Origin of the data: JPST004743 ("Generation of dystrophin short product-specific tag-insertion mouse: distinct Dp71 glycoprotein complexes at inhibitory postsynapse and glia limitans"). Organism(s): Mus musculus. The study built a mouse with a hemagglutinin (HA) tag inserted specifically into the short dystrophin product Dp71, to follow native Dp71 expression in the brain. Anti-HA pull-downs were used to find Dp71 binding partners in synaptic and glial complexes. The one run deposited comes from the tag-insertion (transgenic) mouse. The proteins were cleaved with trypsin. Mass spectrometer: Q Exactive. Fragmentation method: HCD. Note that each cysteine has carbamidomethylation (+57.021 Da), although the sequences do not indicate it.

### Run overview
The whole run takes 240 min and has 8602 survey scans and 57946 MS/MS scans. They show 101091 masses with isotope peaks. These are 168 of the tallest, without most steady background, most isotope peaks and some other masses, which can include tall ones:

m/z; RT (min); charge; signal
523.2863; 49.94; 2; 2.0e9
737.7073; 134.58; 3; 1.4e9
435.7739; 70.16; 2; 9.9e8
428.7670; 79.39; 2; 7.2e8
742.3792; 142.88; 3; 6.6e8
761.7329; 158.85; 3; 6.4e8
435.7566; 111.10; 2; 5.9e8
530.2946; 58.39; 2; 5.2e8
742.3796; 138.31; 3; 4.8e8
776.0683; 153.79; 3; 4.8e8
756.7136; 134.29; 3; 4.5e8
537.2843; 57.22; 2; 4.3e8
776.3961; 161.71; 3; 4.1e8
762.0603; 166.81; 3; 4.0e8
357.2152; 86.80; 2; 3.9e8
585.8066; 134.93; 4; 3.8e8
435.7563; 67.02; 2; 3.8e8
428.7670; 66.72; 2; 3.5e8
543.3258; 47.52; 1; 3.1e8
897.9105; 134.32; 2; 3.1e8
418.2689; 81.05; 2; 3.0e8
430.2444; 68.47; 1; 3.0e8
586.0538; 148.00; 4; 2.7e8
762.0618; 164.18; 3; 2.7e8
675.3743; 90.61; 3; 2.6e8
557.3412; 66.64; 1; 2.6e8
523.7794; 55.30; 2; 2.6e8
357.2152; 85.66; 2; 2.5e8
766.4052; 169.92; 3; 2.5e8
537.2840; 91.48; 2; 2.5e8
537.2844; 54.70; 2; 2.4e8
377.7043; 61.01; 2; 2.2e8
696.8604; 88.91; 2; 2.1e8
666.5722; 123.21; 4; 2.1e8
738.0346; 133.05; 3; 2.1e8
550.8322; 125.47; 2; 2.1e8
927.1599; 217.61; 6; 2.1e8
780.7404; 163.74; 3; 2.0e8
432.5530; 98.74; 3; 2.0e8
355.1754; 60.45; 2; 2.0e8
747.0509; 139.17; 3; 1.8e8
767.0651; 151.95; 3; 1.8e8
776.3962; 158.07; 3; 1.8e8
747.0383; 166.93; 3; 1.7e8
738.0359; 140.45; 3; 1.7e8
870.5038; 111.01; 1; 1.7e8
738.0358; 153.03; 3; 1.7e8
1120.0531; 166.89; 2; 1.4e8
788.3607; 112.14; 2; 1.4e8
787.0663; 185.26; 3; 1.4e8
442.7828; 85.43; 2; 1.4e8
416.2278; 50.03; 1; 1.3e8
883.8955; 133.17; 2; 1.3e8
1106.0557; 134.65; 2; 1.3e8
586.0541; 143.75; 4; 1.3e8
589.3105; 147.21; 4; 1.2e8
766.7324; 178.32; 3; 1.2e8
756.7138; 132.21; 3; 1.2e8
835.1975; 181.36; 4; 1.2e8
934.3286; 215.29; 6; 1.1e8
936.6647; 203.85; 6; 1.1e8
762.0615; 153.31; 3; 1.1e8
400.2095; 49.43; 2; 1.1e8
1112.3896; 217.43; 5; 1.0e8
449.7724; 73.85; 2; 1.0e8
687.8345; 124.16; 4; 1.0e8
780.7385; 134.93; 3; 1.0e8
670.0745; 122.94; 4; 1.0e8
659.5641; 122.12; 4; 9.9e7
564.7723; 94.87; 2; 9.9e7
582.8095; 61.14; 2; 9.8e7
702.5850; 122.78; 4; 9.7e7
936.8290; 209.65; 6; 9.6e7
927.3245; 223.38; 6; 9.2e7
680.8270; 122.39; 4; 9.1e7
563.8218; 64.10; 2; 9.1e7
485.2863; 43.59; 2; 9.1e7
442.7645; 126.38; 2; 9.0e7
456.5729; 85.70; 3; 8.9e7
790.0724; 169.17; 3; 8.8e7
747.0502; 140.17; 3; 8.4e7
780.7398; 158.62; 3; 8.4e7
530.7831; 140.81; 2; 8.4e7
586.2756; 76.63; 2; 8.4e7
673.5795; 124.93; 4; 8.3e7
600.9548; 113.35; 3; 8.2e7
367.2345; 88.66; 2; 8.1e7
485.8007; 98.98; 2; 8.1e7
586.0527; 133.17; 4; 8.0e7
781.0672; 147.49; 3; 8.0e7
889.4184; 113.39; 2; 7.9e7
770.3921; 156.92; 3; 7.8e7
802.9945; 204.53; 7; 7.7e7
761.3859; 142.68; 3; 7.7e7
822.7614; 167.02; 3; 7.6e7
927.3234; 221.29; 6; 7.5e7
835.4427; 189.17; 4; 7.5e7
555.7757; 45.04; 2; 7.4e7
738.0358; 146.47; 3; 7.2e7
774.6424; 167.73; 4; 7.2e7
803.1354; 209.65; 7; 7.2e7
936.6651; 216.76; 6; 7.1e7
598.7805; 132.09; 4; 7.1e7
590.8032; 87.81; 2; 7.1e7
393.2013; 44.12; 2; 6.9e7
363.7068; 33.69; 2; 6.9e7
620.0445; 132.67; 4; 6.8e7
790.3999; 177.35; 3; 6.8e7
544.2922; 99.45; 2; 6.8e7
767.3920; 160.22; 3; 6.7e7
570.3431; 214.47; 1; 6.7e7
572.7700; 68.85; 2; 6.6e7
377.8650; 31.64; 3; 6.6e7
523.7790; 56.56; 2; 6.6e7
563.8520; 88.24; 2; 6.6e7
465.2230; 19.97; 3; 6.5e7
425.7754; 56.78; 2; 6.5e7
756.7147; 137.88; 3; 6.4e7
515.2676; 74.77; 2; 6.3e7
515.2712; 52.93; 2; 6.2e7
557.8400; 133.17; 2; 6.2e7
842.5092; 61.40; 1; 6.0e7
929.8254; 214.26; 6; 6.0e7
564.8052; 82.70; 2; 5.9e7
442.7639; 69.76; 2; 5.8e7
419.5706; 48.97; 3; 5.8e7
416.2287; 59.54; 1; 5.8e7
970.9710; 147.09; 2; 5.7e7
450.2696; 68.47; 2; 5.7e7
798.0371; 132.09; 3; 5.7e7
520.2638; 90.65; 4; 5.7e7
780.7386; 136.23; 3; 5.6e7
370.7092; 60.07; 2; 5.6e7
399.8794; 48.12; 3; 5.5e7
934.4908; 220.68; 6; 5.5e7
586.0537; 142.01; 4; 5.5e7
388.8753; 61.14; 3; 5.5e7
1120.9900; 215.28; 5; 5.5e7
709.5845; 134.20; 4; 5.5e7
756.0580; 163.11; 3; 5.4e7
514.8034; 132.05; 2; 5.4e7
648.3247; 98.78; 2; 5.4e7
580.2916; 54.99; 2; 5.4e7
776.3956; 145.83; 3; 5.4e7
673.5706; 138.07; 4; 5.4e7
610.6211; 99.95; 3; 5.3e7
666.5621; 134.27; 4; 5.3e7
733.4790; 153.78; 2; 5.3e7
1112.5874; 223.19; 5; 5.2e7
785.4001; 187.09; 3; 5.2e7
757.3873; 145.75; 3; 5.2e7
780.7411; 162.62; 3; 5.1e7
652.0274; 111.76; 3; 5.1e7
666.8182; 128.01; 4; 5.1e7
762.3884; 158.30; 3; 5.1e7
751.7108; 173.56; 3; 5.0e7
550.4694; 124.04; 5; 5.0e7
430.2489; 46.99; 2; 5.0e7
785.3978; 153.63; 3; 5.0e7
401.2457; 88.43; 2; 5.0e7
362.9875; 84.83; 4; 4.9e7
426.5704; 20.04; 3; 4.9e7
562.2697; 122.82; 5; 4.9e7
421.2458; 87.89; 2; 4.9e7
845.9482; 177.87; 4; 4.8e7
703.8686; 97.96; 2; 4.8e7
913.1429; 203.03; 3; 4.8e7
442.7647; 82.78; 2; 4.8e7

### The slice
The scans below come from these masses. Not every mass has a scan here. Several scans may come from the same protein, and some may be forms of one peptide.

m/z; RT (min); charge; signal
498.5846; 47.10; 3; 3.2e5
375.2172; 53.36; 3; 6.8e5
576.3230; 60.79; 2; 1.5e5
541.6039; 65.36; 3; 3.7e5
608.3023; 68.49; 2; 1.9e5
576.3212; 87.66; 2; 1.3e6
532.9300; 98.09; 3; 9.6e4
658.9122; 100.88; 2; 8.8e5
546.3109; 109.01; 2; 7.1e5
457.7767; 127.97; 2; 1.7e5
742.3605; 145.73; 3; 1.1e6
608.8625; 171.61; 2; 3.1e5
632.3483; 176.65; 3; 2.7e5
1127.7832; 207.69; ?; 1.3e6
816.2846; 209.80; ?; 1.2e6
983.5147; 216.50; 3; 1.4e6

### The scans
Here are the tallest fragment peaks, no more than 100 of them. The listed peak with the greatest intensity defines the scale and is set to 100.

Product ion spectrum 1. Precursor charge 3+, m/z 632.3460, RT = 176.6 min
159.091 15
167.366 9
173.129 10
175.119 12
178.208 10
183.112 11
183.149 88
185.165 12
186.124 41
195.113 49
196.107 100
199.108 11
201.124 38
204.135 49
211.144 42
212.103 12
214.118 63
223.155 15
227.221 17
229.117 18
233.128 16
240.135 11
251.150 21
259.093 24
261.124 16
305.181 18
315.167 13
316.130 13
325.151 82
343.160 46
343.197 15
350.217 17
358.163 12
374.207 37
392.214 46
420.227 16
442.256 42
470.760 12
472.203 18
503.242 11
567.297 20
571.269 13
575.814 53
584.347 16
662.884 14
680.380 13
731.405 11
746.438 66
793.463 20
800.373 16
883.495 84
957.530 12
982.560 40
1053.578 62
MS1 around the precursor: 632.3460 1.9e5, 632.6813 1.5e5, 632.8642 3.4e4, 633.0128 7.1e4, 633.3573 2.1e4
Best match: [Formyl]-GKEEVASALVHILQSTGK, 0.85
Ion assignments: 204.14 is y2, 305.18 is y3, 392.21 is y4, 746.44 is y7, 883.50 is y8, 442.26 is y8++, 982.56 is y9, 662.88 is y13++, 214.12 is b2, 343.16 is b3, 472.20 is b4, 571.27 is b5, 800.37 is b8, 374.21 is y4-H2O, 503.24 is y5-NH3, 196.11 is b2-H2O, 325.15 is b3-H2O, 186.12 is a2, 315.17 is a3, 201.12 is EV-CO internal, 223.16 is HI-CO internal, 229.12 is EV internal, 251.15 is HI internal, 259.09 is EE internal, 343.20 is ASAL internal, 350.22 is LVH internal, 358.16 is EEV internal

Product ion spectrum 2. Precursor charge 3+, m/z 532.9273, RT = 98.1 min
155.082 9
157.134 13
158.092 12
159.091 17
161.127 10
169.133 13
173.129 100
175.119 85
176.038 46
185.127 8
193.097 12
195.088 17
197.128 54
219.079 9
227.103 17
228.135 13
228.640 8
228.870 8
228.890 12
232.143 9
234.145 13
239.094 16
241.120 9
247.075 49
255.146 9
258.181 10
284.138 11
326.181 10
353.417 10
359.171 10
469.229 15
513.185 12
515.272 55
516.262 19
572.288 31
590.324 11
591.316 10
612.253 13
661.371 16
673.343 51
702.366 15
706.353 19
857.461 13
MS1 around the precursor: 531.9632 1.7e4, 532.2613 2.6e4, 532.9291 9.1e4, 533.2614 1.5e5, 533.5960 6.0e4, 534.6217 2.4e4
Best match: GHGTCVQALTGPWGR, 0.99
Ion assignments: 175.12 is y1, 232.14 is y2, 515.27 is y4, 572.29 is y5, 673.34 is y6, 857.46 is y8, 195.09 is b2, 513.19 is b5, 612.25 is b6, 158.09 is y1-NH3, 159.09 is immonium W

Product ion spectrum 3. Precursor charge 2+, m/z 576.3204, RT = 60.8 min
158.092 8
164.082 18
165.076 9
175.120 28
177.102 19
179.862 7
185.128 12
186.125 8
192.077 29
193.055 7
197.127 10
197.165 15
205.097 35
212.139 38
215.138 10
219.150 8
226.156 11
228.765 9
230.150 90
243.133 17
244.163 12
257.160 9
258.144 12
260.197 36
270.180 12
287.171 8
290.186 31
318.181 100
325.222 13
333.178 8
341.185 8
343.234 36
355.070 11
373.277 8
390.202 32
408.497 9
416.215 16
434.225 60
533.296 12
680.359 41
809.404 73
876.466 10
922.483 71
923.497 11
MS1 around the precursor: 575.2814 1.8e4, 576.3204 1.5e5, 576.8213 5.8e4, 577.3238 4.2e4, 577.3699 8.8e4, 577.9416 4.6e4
Best match: TKIEFVTGT[Formyl]K, 0.70 / TKIEFVT[Formyl]GTK, 0.15
The fragments leave the site open.
Ion assignments under the best match: 333.18 is y3, 434.23 is y4, 533.30 is y5, 680.36 is y6, 809.40 is y7, 922.48 is y8, 230.15 is b2, 343.23 is b3, 876.47 is b8, 258.14 is y2-H2O, 416.22 is y4-H2O, 212.14 is b2-H2O, 325.22 is b3-H2O, 215.14 is IE-CO internal, 243.13 is IE internal, 390.20 is IEF internal

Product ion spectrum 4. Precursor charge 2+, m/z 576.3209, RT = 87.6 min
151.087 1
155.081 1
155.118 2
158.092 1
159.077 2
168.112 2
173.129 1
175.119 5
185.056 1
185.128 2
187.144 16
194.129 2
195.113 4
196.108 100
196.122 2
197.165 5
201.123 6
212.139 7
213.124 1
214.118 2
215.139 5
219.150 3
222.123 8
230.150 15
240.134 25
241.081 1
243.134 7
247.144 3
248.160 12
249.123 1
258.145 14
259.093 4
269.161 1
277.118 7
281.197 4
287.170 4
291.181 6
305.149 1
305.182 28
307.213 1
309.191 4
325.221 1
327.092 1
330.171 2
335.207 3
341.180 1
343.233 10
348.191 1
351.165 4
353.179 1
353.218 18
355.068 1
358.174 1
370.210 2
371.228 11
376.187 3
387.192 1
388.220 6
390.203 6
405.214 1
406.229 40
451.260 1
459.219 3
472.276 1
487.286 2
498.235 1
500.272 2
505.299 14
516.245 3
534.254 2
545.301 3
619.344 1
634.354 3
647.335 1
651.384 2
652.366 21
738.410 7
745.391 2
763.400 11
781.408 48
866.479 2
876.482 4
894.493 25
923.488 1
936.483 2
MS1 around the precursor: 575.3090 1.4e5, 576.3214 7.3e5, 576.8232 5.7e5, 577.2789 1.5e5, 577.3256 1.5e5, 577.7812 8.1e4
Best match: [Formyl]-TKIEFVTGTK, 0.75 / TK[Formyl]IEFVTGTK, 0.15
The fragments leave the site open.
Ion assignments under the best match: 248.16 is y2, 305.18 is y3, 406.23 is y4, 505.30 is y5, 652.37 is y6, 781.41 is y7, 894.49 is y8, 258.15 is b2, 371.23 is b3, 500.27 is b4, 647.34 is b5, 287.17 is y3-H2O, 388.22 is y4-H2O, 487.29 is y5-H2O, 634.35 is y6-H2O, 763.40 is y7-H2O, 876.48 is y8-H2O, 240.13 is b2-H2O, 353.22 is b3-H2O, 230.15 is a2, 343.23 is a3, 472.28 is a4, 619.34 is a5, 159.08 is TG internal, 173.13 is VT-CO internal, 201.12 is VT internal, 215.14 is IE-CO internal, 219.15 is FV-CO internal, 243.13 is IE internal, 247.14 is FV internal, 249.12 is EF-CO internal, 277.12 is EF internal, 348.19 is FVT internal, 358.17 is EFV-H2O internal, 376.19 is EFV internal, 390.20 is IEF internal, 405.21 is FVTG internal

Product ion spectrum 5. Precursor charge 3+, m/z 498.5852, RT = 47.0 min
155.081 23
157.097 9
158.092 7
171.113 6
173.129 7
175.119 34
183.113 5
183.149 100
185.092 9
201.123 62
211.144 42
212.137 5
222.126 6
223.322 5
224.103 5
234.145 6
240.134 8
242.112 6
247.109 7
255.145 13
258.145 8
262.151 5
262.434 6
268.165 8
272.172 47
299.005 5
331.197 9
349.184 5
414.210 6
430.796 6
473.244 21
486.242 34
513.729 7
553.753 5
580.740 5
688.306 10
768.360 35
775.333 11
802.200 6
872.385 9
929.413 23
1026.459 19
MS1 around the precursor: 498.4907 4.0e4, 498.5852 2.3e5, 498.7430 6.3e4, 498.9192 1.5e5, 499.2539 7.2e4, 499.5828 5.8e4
Best match: LPLGSPGPSSDHSSR, 0.99
Ion assignments: 175.12 is y1, 262.15 is y2, 349.18 is y3, 486.24 is y4, 688.31 is y6, 775.33 is y7, 872.39 is y8, 929.41 is y9, 1026.46 is y10, 513.73 is y10++, 211.14 is b2, 158.09 is y1-NH3, 183.15 is a2, 155.08 is PG internal, 157.10 is SP-CO internal, 171.11 is LG internal, 185.09 is SP internal, 224.10 is GSP-H2O internal, 240.13 is LGS-H2O internal, 242.11 is GSP internal, 258.15 is LGS internal, 268.17 is PLG internal

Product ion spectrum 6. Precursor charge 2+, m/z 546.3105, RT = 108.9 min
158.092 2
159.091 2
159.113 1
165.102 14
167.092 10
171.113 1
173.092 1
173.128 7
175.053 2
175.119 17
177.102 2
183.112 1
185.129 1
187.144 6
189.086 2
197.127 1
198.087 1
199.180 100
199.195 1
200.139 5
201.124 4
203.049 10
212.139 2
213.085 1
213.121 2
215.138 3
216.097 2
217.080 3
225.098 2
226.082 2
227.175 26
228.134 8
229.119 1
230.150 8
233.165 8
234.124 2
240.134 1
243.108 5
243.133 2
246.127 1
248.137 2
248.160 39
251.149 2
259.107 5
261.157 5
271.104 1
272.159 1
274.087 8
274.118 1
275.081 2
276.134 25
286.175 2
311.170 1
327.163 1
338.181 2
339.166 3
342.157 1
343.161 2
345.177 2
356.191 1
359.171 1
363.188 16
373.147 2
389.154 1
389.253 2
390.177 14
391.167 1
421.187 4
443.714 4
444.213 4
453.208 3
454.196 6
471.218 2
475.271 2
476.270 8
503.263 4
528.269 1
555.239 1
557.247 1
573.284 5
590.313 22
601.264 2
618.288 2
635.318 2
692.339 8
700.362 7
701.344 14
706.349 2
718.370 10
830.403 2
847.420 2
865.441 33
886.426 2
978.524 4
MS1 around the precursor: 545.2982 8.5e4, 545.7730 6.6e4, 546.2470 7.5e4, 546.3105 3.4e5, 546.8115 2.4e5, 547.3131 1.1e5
Best match: LLFQNLDTK, 0.99
Ion assignments: 248.16 is y2, 363.19 is y3, 476.27 is y4, 590.31 is y5, 718.37 is y6, 865.44 is y7, 978.52 is y8, 227.18 is b2, 230.15 is y2-H2O, 345.18 is y3-H2O, 573.28 is y5-NH3, 700.36 is y6-H2O, 701.34 is y6-NH3, 199.18 is a2, 189.09 is DT-CO internal, 200.14 is NL-CO internal, 201.12 is LD-CO internal, 217.08 is DT internal, 228.13 is NL internal, 229.12 is LD internal, 233.17 is LF-CO internal, 243.11 is QN internal, 248.14 is FQ-CO internal, 261.16 is LF internal, 276.13 is FQ internal, 343.16 is NLD internal, 356.19 is QNL internal, 390.18 is FQN internal, 471.22 is QNLD internal, 503.26 is LFQN internal

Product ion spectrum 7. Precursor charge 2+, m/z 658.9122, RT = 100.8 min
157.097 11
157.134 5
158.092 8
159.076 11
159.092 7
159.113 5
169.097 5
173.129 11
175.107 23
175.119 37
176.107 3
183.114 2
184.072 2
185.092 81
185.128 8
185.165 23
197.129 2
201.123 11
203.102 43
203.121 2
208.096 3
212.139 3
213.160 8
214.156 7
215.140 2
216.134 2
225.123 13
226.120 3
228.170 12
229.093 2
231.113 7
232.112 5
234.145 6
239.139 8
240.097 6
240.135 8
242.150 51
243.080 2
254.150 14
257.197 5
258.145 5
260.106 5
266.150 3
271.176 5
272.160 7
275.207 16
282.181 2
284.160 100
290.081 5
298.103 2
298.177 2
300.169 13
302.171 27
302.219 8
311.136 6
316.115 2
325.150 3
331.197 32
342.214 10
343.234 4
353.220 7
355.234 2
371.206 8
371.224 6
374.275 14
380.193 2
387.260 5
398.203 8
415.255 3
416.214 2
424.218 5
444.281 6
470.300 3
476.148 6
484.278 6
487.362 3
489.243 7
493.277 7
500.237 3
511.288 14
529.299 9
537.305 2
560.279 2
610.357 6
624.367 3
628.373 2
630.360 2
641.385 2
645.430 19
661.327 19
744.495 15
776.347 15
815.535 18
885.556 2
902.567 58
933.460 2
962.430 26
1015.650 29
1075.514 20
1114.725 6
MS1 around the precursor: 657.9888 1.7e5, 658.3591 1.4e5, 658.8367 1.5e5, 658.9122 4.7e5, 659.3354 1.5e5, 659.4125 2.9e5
Best match: TTVISAVGTIVKK, 0.99
Ion assignments: 275.21 is y2, 374.28 is y3, 487.36 is y4, 645.43 is y6, 744.50 is y7, 815.54 is y8, 902.57 is y9, 1015.65 is y10, 1114.73 is y11, 203.10 is b2, 302.17 is b3, 415.26 is b4, 257.20 is y2-H2O, 185.09 is b2-H2O, 284.16 is b3-H2O, 484.28 is b5-H2O, 175.11 is a2, 387.26 is a4, 157.10 is VG internal, 159.08 is SA internal, 173.13 is TV-CO internal, 183.11 is TV-H2O internal, 185.17 is VI-CO internal, 197.13 is TI-H2O internal, 201.12 is TV internal, 213.16 is VI internal, 215.14 is TI internal, 228.17 is VK internal, 240.14 is SAV-H2O internal, 254.15 is ISA-H2O internal, 258.15 is SAV internal, 272.16 is ISA internal
Probable second peptide in the scan: LQIWDTAGQER (2+), giving 175.12 is y1, 242.15 is b2, 355.23 is b3, 489.24 is y4, 560.28 is y5, 661.33 is y6, 962.43 is y8, 1075.51 is y9

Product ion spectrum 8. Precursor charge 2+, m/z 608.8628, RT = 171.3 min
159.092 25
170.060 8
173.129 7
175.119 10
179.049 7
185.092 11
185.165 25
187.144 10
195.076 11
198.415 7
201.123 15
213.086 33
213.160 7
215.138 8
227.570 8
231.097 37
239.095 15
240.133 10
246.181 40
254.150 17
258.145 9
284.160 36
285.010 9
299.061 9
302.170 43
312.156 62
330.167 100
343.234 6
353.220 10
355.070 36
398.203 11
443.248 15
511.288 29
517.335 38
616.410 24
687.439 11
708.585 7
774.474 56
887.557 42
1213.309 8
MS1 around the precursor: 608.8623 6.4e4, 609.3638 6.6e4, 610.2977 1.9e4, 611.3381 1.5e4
Best match: [Formyl]-TTVISAVGTIVK, 0.85
Ion assignments: 246.18 is y2, 517.34 is y5, 616.41 is y6, 687.44 is y7, 774.47 is y8, 887.56 is y9, 231.10 is b2, 330.17 is b3, 443.25 is b4, 213.09 is b2-H2O, 312.16 is b3-H2O, 302.17 is a3, 173.13 is TV-CO internal, 185.17 is VI-CO internal, 187.14 is TI-CO internal, 201.12 is TV internal, 213.16 is VI internal, 215.14 is TI internal, 240.13 is SAV-H2O internal, 258.15 is SAV internal

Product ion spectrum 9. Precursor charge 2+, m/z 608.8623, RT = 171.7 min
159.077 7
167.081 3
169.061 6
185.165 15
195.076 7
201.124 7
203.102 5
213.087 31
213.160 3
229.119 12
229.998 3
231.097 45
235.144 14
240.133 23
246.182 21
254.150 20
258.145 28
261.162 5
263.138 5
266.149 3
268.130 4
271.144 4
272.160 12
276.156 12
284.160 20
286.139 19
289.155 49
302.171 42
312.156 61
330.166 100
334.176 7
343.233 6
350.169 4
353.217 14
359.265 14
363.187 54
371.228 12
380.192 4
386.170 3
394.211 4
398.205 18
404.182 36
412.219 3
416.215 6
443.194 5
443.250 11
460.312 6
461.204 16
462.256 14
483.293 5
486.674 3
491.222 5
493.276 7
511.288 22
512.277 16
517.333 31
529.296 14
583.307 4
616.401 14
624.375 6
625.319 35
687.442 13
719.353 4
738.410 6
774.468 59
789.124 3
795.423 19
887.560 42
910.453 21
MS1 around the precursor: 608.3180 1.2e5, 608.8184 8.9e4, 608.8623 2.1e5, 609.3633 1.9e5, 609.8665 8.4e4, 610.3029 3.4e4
Same precursor as scan 8 and at about the same time. The peaks in common include that scan's b3, b4, y2, y5, y6, y7, y8 and y9.
Best match: [Formyl]-TTVISAVGTIVK, 0.85
Ion assignments: 246.18 is y2, 359.27 is y3, 460.31 is y4, 517.33 is y5, 616.40 is y6, 687.44 is y7, 774.47 is y8, 887.56 is y9, 231.10 is b2, 330.17 is b3, 443.25 is b4, 213.09 is b2-H2O, 312.16 is b3-H2O, 583.31 is b6-H2O, 203.10 is a2, 302.17 is a3, 159.08 is SA internal, 185.17 is VI-CO internal, 201.12 is TV internal, 213.16 is VI internal, 240.13 is SAV-H2O internal, 254.15 is ISA-H2O internal, 258.15 is SAV internal, 272.16 is ISA internal, 371.23 is VISA internal

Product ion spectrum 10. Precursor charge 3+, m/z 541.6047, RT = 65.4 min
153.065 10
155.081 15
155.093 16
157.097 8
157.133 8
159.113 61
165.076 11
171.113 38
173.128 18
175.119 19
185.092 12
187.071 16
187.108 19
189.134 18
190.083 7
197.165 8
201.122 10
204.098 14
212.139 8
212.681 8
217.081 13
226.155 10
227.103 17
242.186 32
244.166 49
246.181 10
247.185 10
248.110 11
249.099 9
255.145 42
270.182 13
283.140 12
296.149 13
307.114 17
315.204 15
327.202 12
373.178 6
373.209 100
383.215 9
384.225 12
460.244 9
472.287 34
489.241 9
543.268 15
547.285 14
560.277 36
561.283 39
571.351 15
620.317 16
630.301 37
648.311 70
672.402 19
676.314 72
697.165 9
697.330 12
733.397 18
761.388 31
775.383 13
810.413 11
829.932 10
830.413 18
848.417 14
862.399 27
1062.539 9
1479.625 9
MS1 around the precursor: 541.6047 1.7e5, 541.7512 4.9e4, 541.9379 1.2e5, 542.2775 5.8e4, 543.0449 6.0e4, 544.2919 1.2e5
Best match: RPYGSSLSVDTSPEK, 0.98
Ion assignments: 373.21 is y3, 187.11 is y3++, 460.24 is y4, 676.31 is y6, 775.38 is y7, 862.40 is y8, 561.28 is b5, 648.31 is b6, 761.39 is b7, 848.42 is b8, 1062.54 is b10, 543.27 is b5-H2O, 630.30 is b6-H2O, 830.41 is b8-H2O, 620.32 is a6, 733.40 is a7

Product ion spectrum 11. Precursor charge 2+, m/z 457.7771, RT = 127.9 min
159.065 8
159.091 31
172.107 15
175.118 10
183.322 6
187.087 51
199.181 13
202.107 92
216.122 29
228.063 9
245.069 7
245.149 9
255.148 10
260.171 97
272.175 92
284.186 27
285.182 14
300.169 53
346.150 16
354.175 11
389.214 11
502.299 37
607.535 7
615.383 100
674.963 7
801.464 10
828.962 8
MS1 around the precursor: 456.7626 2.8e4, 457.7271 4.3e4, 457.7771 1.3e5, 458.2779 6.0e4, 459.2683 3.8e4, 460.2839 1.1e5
Best match: LWIIEAR[Methyl], 0.65 / LWIIE[Methyl]AR, 0.20
The fragments leave the site open.
Ion assignments under the best match: 260.17 is y2, 389.21 is y3, 502.30 is y4, 615.38 is y5, 801.46 is y6, 300.17 is b2, 172.11 is y1-NH3, 272.18 is a2, 159.09 is immonium W

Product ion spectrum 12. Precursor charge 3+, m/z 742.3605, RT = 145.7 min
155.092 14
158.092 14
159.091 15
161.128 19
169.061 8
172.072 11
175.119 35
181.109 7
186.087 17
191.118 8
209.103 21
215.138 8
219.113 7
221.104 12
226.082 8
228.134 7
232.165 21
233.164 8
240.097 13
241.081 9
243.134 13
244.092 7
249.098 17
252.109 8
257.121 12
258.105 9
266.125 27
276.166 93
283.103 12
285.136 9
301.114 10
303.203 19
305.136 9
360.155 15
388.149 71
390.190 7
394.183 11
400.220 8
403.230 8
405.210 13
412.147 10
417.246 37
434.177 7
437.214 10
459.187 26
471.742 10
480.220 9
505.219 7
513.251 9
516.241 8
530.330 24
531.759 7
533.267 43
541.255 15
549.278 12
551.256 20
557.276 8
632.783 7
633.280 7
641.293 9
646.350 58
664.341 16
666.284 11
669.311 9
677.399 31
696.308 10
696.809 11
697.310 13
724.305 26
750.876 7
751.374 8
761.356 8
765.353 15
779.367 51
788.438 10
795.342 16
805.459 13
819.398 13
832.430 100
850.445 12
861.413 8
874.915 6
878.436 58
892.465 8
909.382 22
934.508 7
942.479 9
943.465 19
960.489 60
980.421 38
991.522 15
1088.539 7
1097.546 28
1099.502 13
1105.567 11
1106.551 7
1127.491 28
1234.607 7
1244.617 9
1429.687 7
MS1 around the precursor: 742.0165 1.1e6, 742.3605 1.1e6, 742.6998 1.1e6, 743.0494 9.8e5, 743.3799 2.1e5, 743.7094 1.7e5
Best match: QEFEQNASAFLQWIQETR, 0.90
Ion assignments: 175.12 is y1, 276.17 is y2, 405.21 is y3, 533.27 is y4, 646.35 is y5, 832.43 is y6, 960.49 is y7, 258.11 is b2, 158.09 is y1-NH3, 516.24 is y4-NH3, 942.48 is y7-H2O, 943.47 is y7-NH3, 471.74 is y7-H2O++, 240.10 is b2-H2O, 241.08 is b2-NH3, 388.15 is b3-NH3, 159.09 is immonium W

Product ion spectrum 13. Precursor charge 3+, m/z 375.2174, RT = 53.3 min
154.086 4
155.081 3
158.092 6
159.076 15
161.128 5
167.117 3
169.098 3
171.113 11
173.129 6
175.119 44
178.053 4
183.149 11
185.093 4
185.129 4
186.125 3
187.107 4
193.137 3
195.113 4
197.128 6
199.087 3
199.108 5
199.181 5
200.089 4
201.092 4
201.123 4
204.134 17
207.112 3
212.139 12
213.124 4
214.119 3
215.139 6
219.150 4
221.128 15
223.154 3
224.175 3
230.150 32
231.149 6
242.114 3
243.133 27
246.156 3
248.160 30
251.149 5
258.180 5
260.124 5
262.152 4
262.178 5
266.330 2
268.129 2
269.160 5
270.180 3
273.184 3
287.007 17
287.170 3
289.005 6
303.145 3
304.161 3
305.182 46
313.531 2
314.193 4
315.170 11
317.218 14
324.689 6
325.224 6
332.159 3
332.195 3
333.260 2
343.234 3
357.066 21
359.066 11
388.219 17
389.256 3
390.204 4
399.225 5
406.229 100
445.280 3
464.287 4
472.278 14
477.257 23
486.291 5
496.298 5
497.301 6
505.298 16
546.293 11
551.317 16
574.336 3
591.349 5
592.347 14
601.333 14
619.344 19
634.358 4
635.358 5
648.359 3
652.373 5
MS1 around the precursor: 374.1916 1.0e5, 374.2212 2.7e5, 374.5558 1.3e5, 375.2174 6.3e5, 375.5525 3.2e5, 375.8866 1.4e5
Best match: TKIEFVTGTK, 0.99
Ion assignments: 248.16 is y2, 305.18 is y3, 406.23 is y4, 505.30 is y5, 230.15 is b2, 343.23 is b3, 472.28 is b4, 619.34 is b5, 287.17 is y3-H2O, 388.22 is y4-H2O, 634.36 is y6-H2O, 212.14 is b2-H2O, 213.12 is b2-NH3, 325.22 is b3-H2O, 601.33 is b5-H2O, 591.35 is a5, 242.11 is TGT-H2O internal, 260.12 is TGT internal, 390.20 is IEF internal

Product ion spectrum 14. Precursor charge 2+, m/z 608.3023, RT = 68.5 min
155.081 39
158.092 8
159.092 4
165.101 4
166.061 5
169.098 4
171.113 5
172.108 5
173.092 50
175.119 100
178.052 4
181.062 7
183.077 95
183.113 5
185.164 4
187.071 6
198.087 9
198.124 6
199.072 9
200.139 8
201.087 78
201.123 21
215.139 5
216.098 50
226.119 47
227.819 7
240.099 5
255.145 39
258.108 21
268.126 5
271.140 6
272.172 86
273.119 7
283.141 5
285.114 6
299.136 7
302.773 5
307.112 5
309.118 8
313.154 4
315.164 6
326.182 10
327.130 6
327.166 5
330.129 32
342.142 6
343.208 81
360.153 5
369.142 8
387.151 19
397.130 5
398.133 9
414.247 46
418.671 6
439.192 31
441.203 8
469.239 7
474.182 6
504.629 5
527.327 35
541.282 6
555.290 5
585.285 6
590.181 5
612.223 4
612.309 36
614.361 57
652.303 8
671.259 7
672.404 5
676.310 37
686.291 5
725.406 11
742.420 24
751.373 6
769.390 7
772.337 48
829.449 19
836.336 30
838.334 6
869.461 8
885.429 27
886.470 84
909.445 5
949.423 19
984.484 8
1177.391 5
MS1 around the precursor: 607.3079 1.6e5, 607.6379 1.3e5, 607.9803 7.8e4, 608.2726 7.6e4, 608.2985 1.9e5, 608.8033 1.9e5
Best match: [Acetyl]-SAEGSQSLAAPR, 0.99
Ion assignments: 175.12 is y1, 272.17 is y2, 343.21 is y3, 414.25 is y4, 527.33 is y5, 614.36 is y6, 742.42 is y7, 829.45 is y8, 886.47 is y9, 201.09 is b2, 330.13 is b3, 387.15 is b4, 474.18 is b5, 158.09 is y1-NH3, 255.15 is y2-NH3, 326.18 is y3-NH3, 183.08 is b2-H2O, 369.14 is b4-H2O, 671.26 is b7-H2O, 173.09 is a2, 169.10 is AP internal, 183.11 is SL-H2O internal, 187.07 is EG internal, 198.09 is SQ-H2O internal, 201.12 is SL internal, 216.10 is SQ internal, 240.10 is AEG-H2O internal, 258.11 is AEG internal, 273.12 is GSQ internal, 360.15 is GSQS internal

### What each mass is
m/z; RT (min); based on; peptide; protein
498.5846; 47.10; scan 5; LPLGSPGPSSDHSSR; Sntg2
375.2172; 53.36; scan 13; TKIEFVTGTK; Sap30bp
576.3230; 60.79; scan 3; TKIEFVTGT[Formyl]K (site uncertain); Sap30bp
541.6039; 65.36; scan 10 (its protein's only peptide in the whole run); RPYGSSLSVDTSPEK; Usp6nl (rests on one peptide)
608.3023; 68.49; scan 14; [Acetyl]-SAEGSQSLAAPR; Sntg2
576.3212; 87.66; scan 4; [Formyl]-TKIEFVTGTK (site uncertain); Sap30bp
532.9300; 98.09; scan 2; GHGTCVQALTGPWGR; Ankrd63
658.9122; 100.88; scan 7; TTVISAVGTIVKK; Sap30bp
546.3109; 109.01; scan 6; LLFQNLDTK; Sntg2
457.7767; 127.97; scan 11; LWIIEAR[Methyl] (site uncertain); Syngap1
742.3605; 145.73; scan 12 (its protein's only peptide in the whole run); QEFEQNASAFLQWIQETR; Spta1 (rests on one peptide)
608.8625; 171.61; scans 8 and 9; [Formyl]-TTVISAVGTIVK; Sap30bp
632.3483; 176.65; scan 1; [Formyl]-GKEEVASALVHILQSTGK; Syngap1
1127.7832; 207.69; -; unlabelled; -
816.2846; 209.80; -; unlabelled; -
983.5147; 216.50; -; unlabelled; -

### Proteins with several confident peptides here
- Scans 1 and 11: 2 peptides of Ras/Rap GTPase-activating protein SynGAP (Syngap1, F6SEU4). These scans cover residues 266-272 and 443-460 of its 1340 residues.
- Scans 3, 4, 7, 8, 9 and 13: 3 peptides of SAP30-binding protein (Sap30bp, Q02614). These scans cover residues 219-228 and 293-305 of its 308 residues.
- Scans 5, 6 and 14: 3 peptides of Gamma-2-syntrophin (Sntg2, Q925E0). These scans cover residues 2-13, 164-178 and 483-491 of its 539 residues.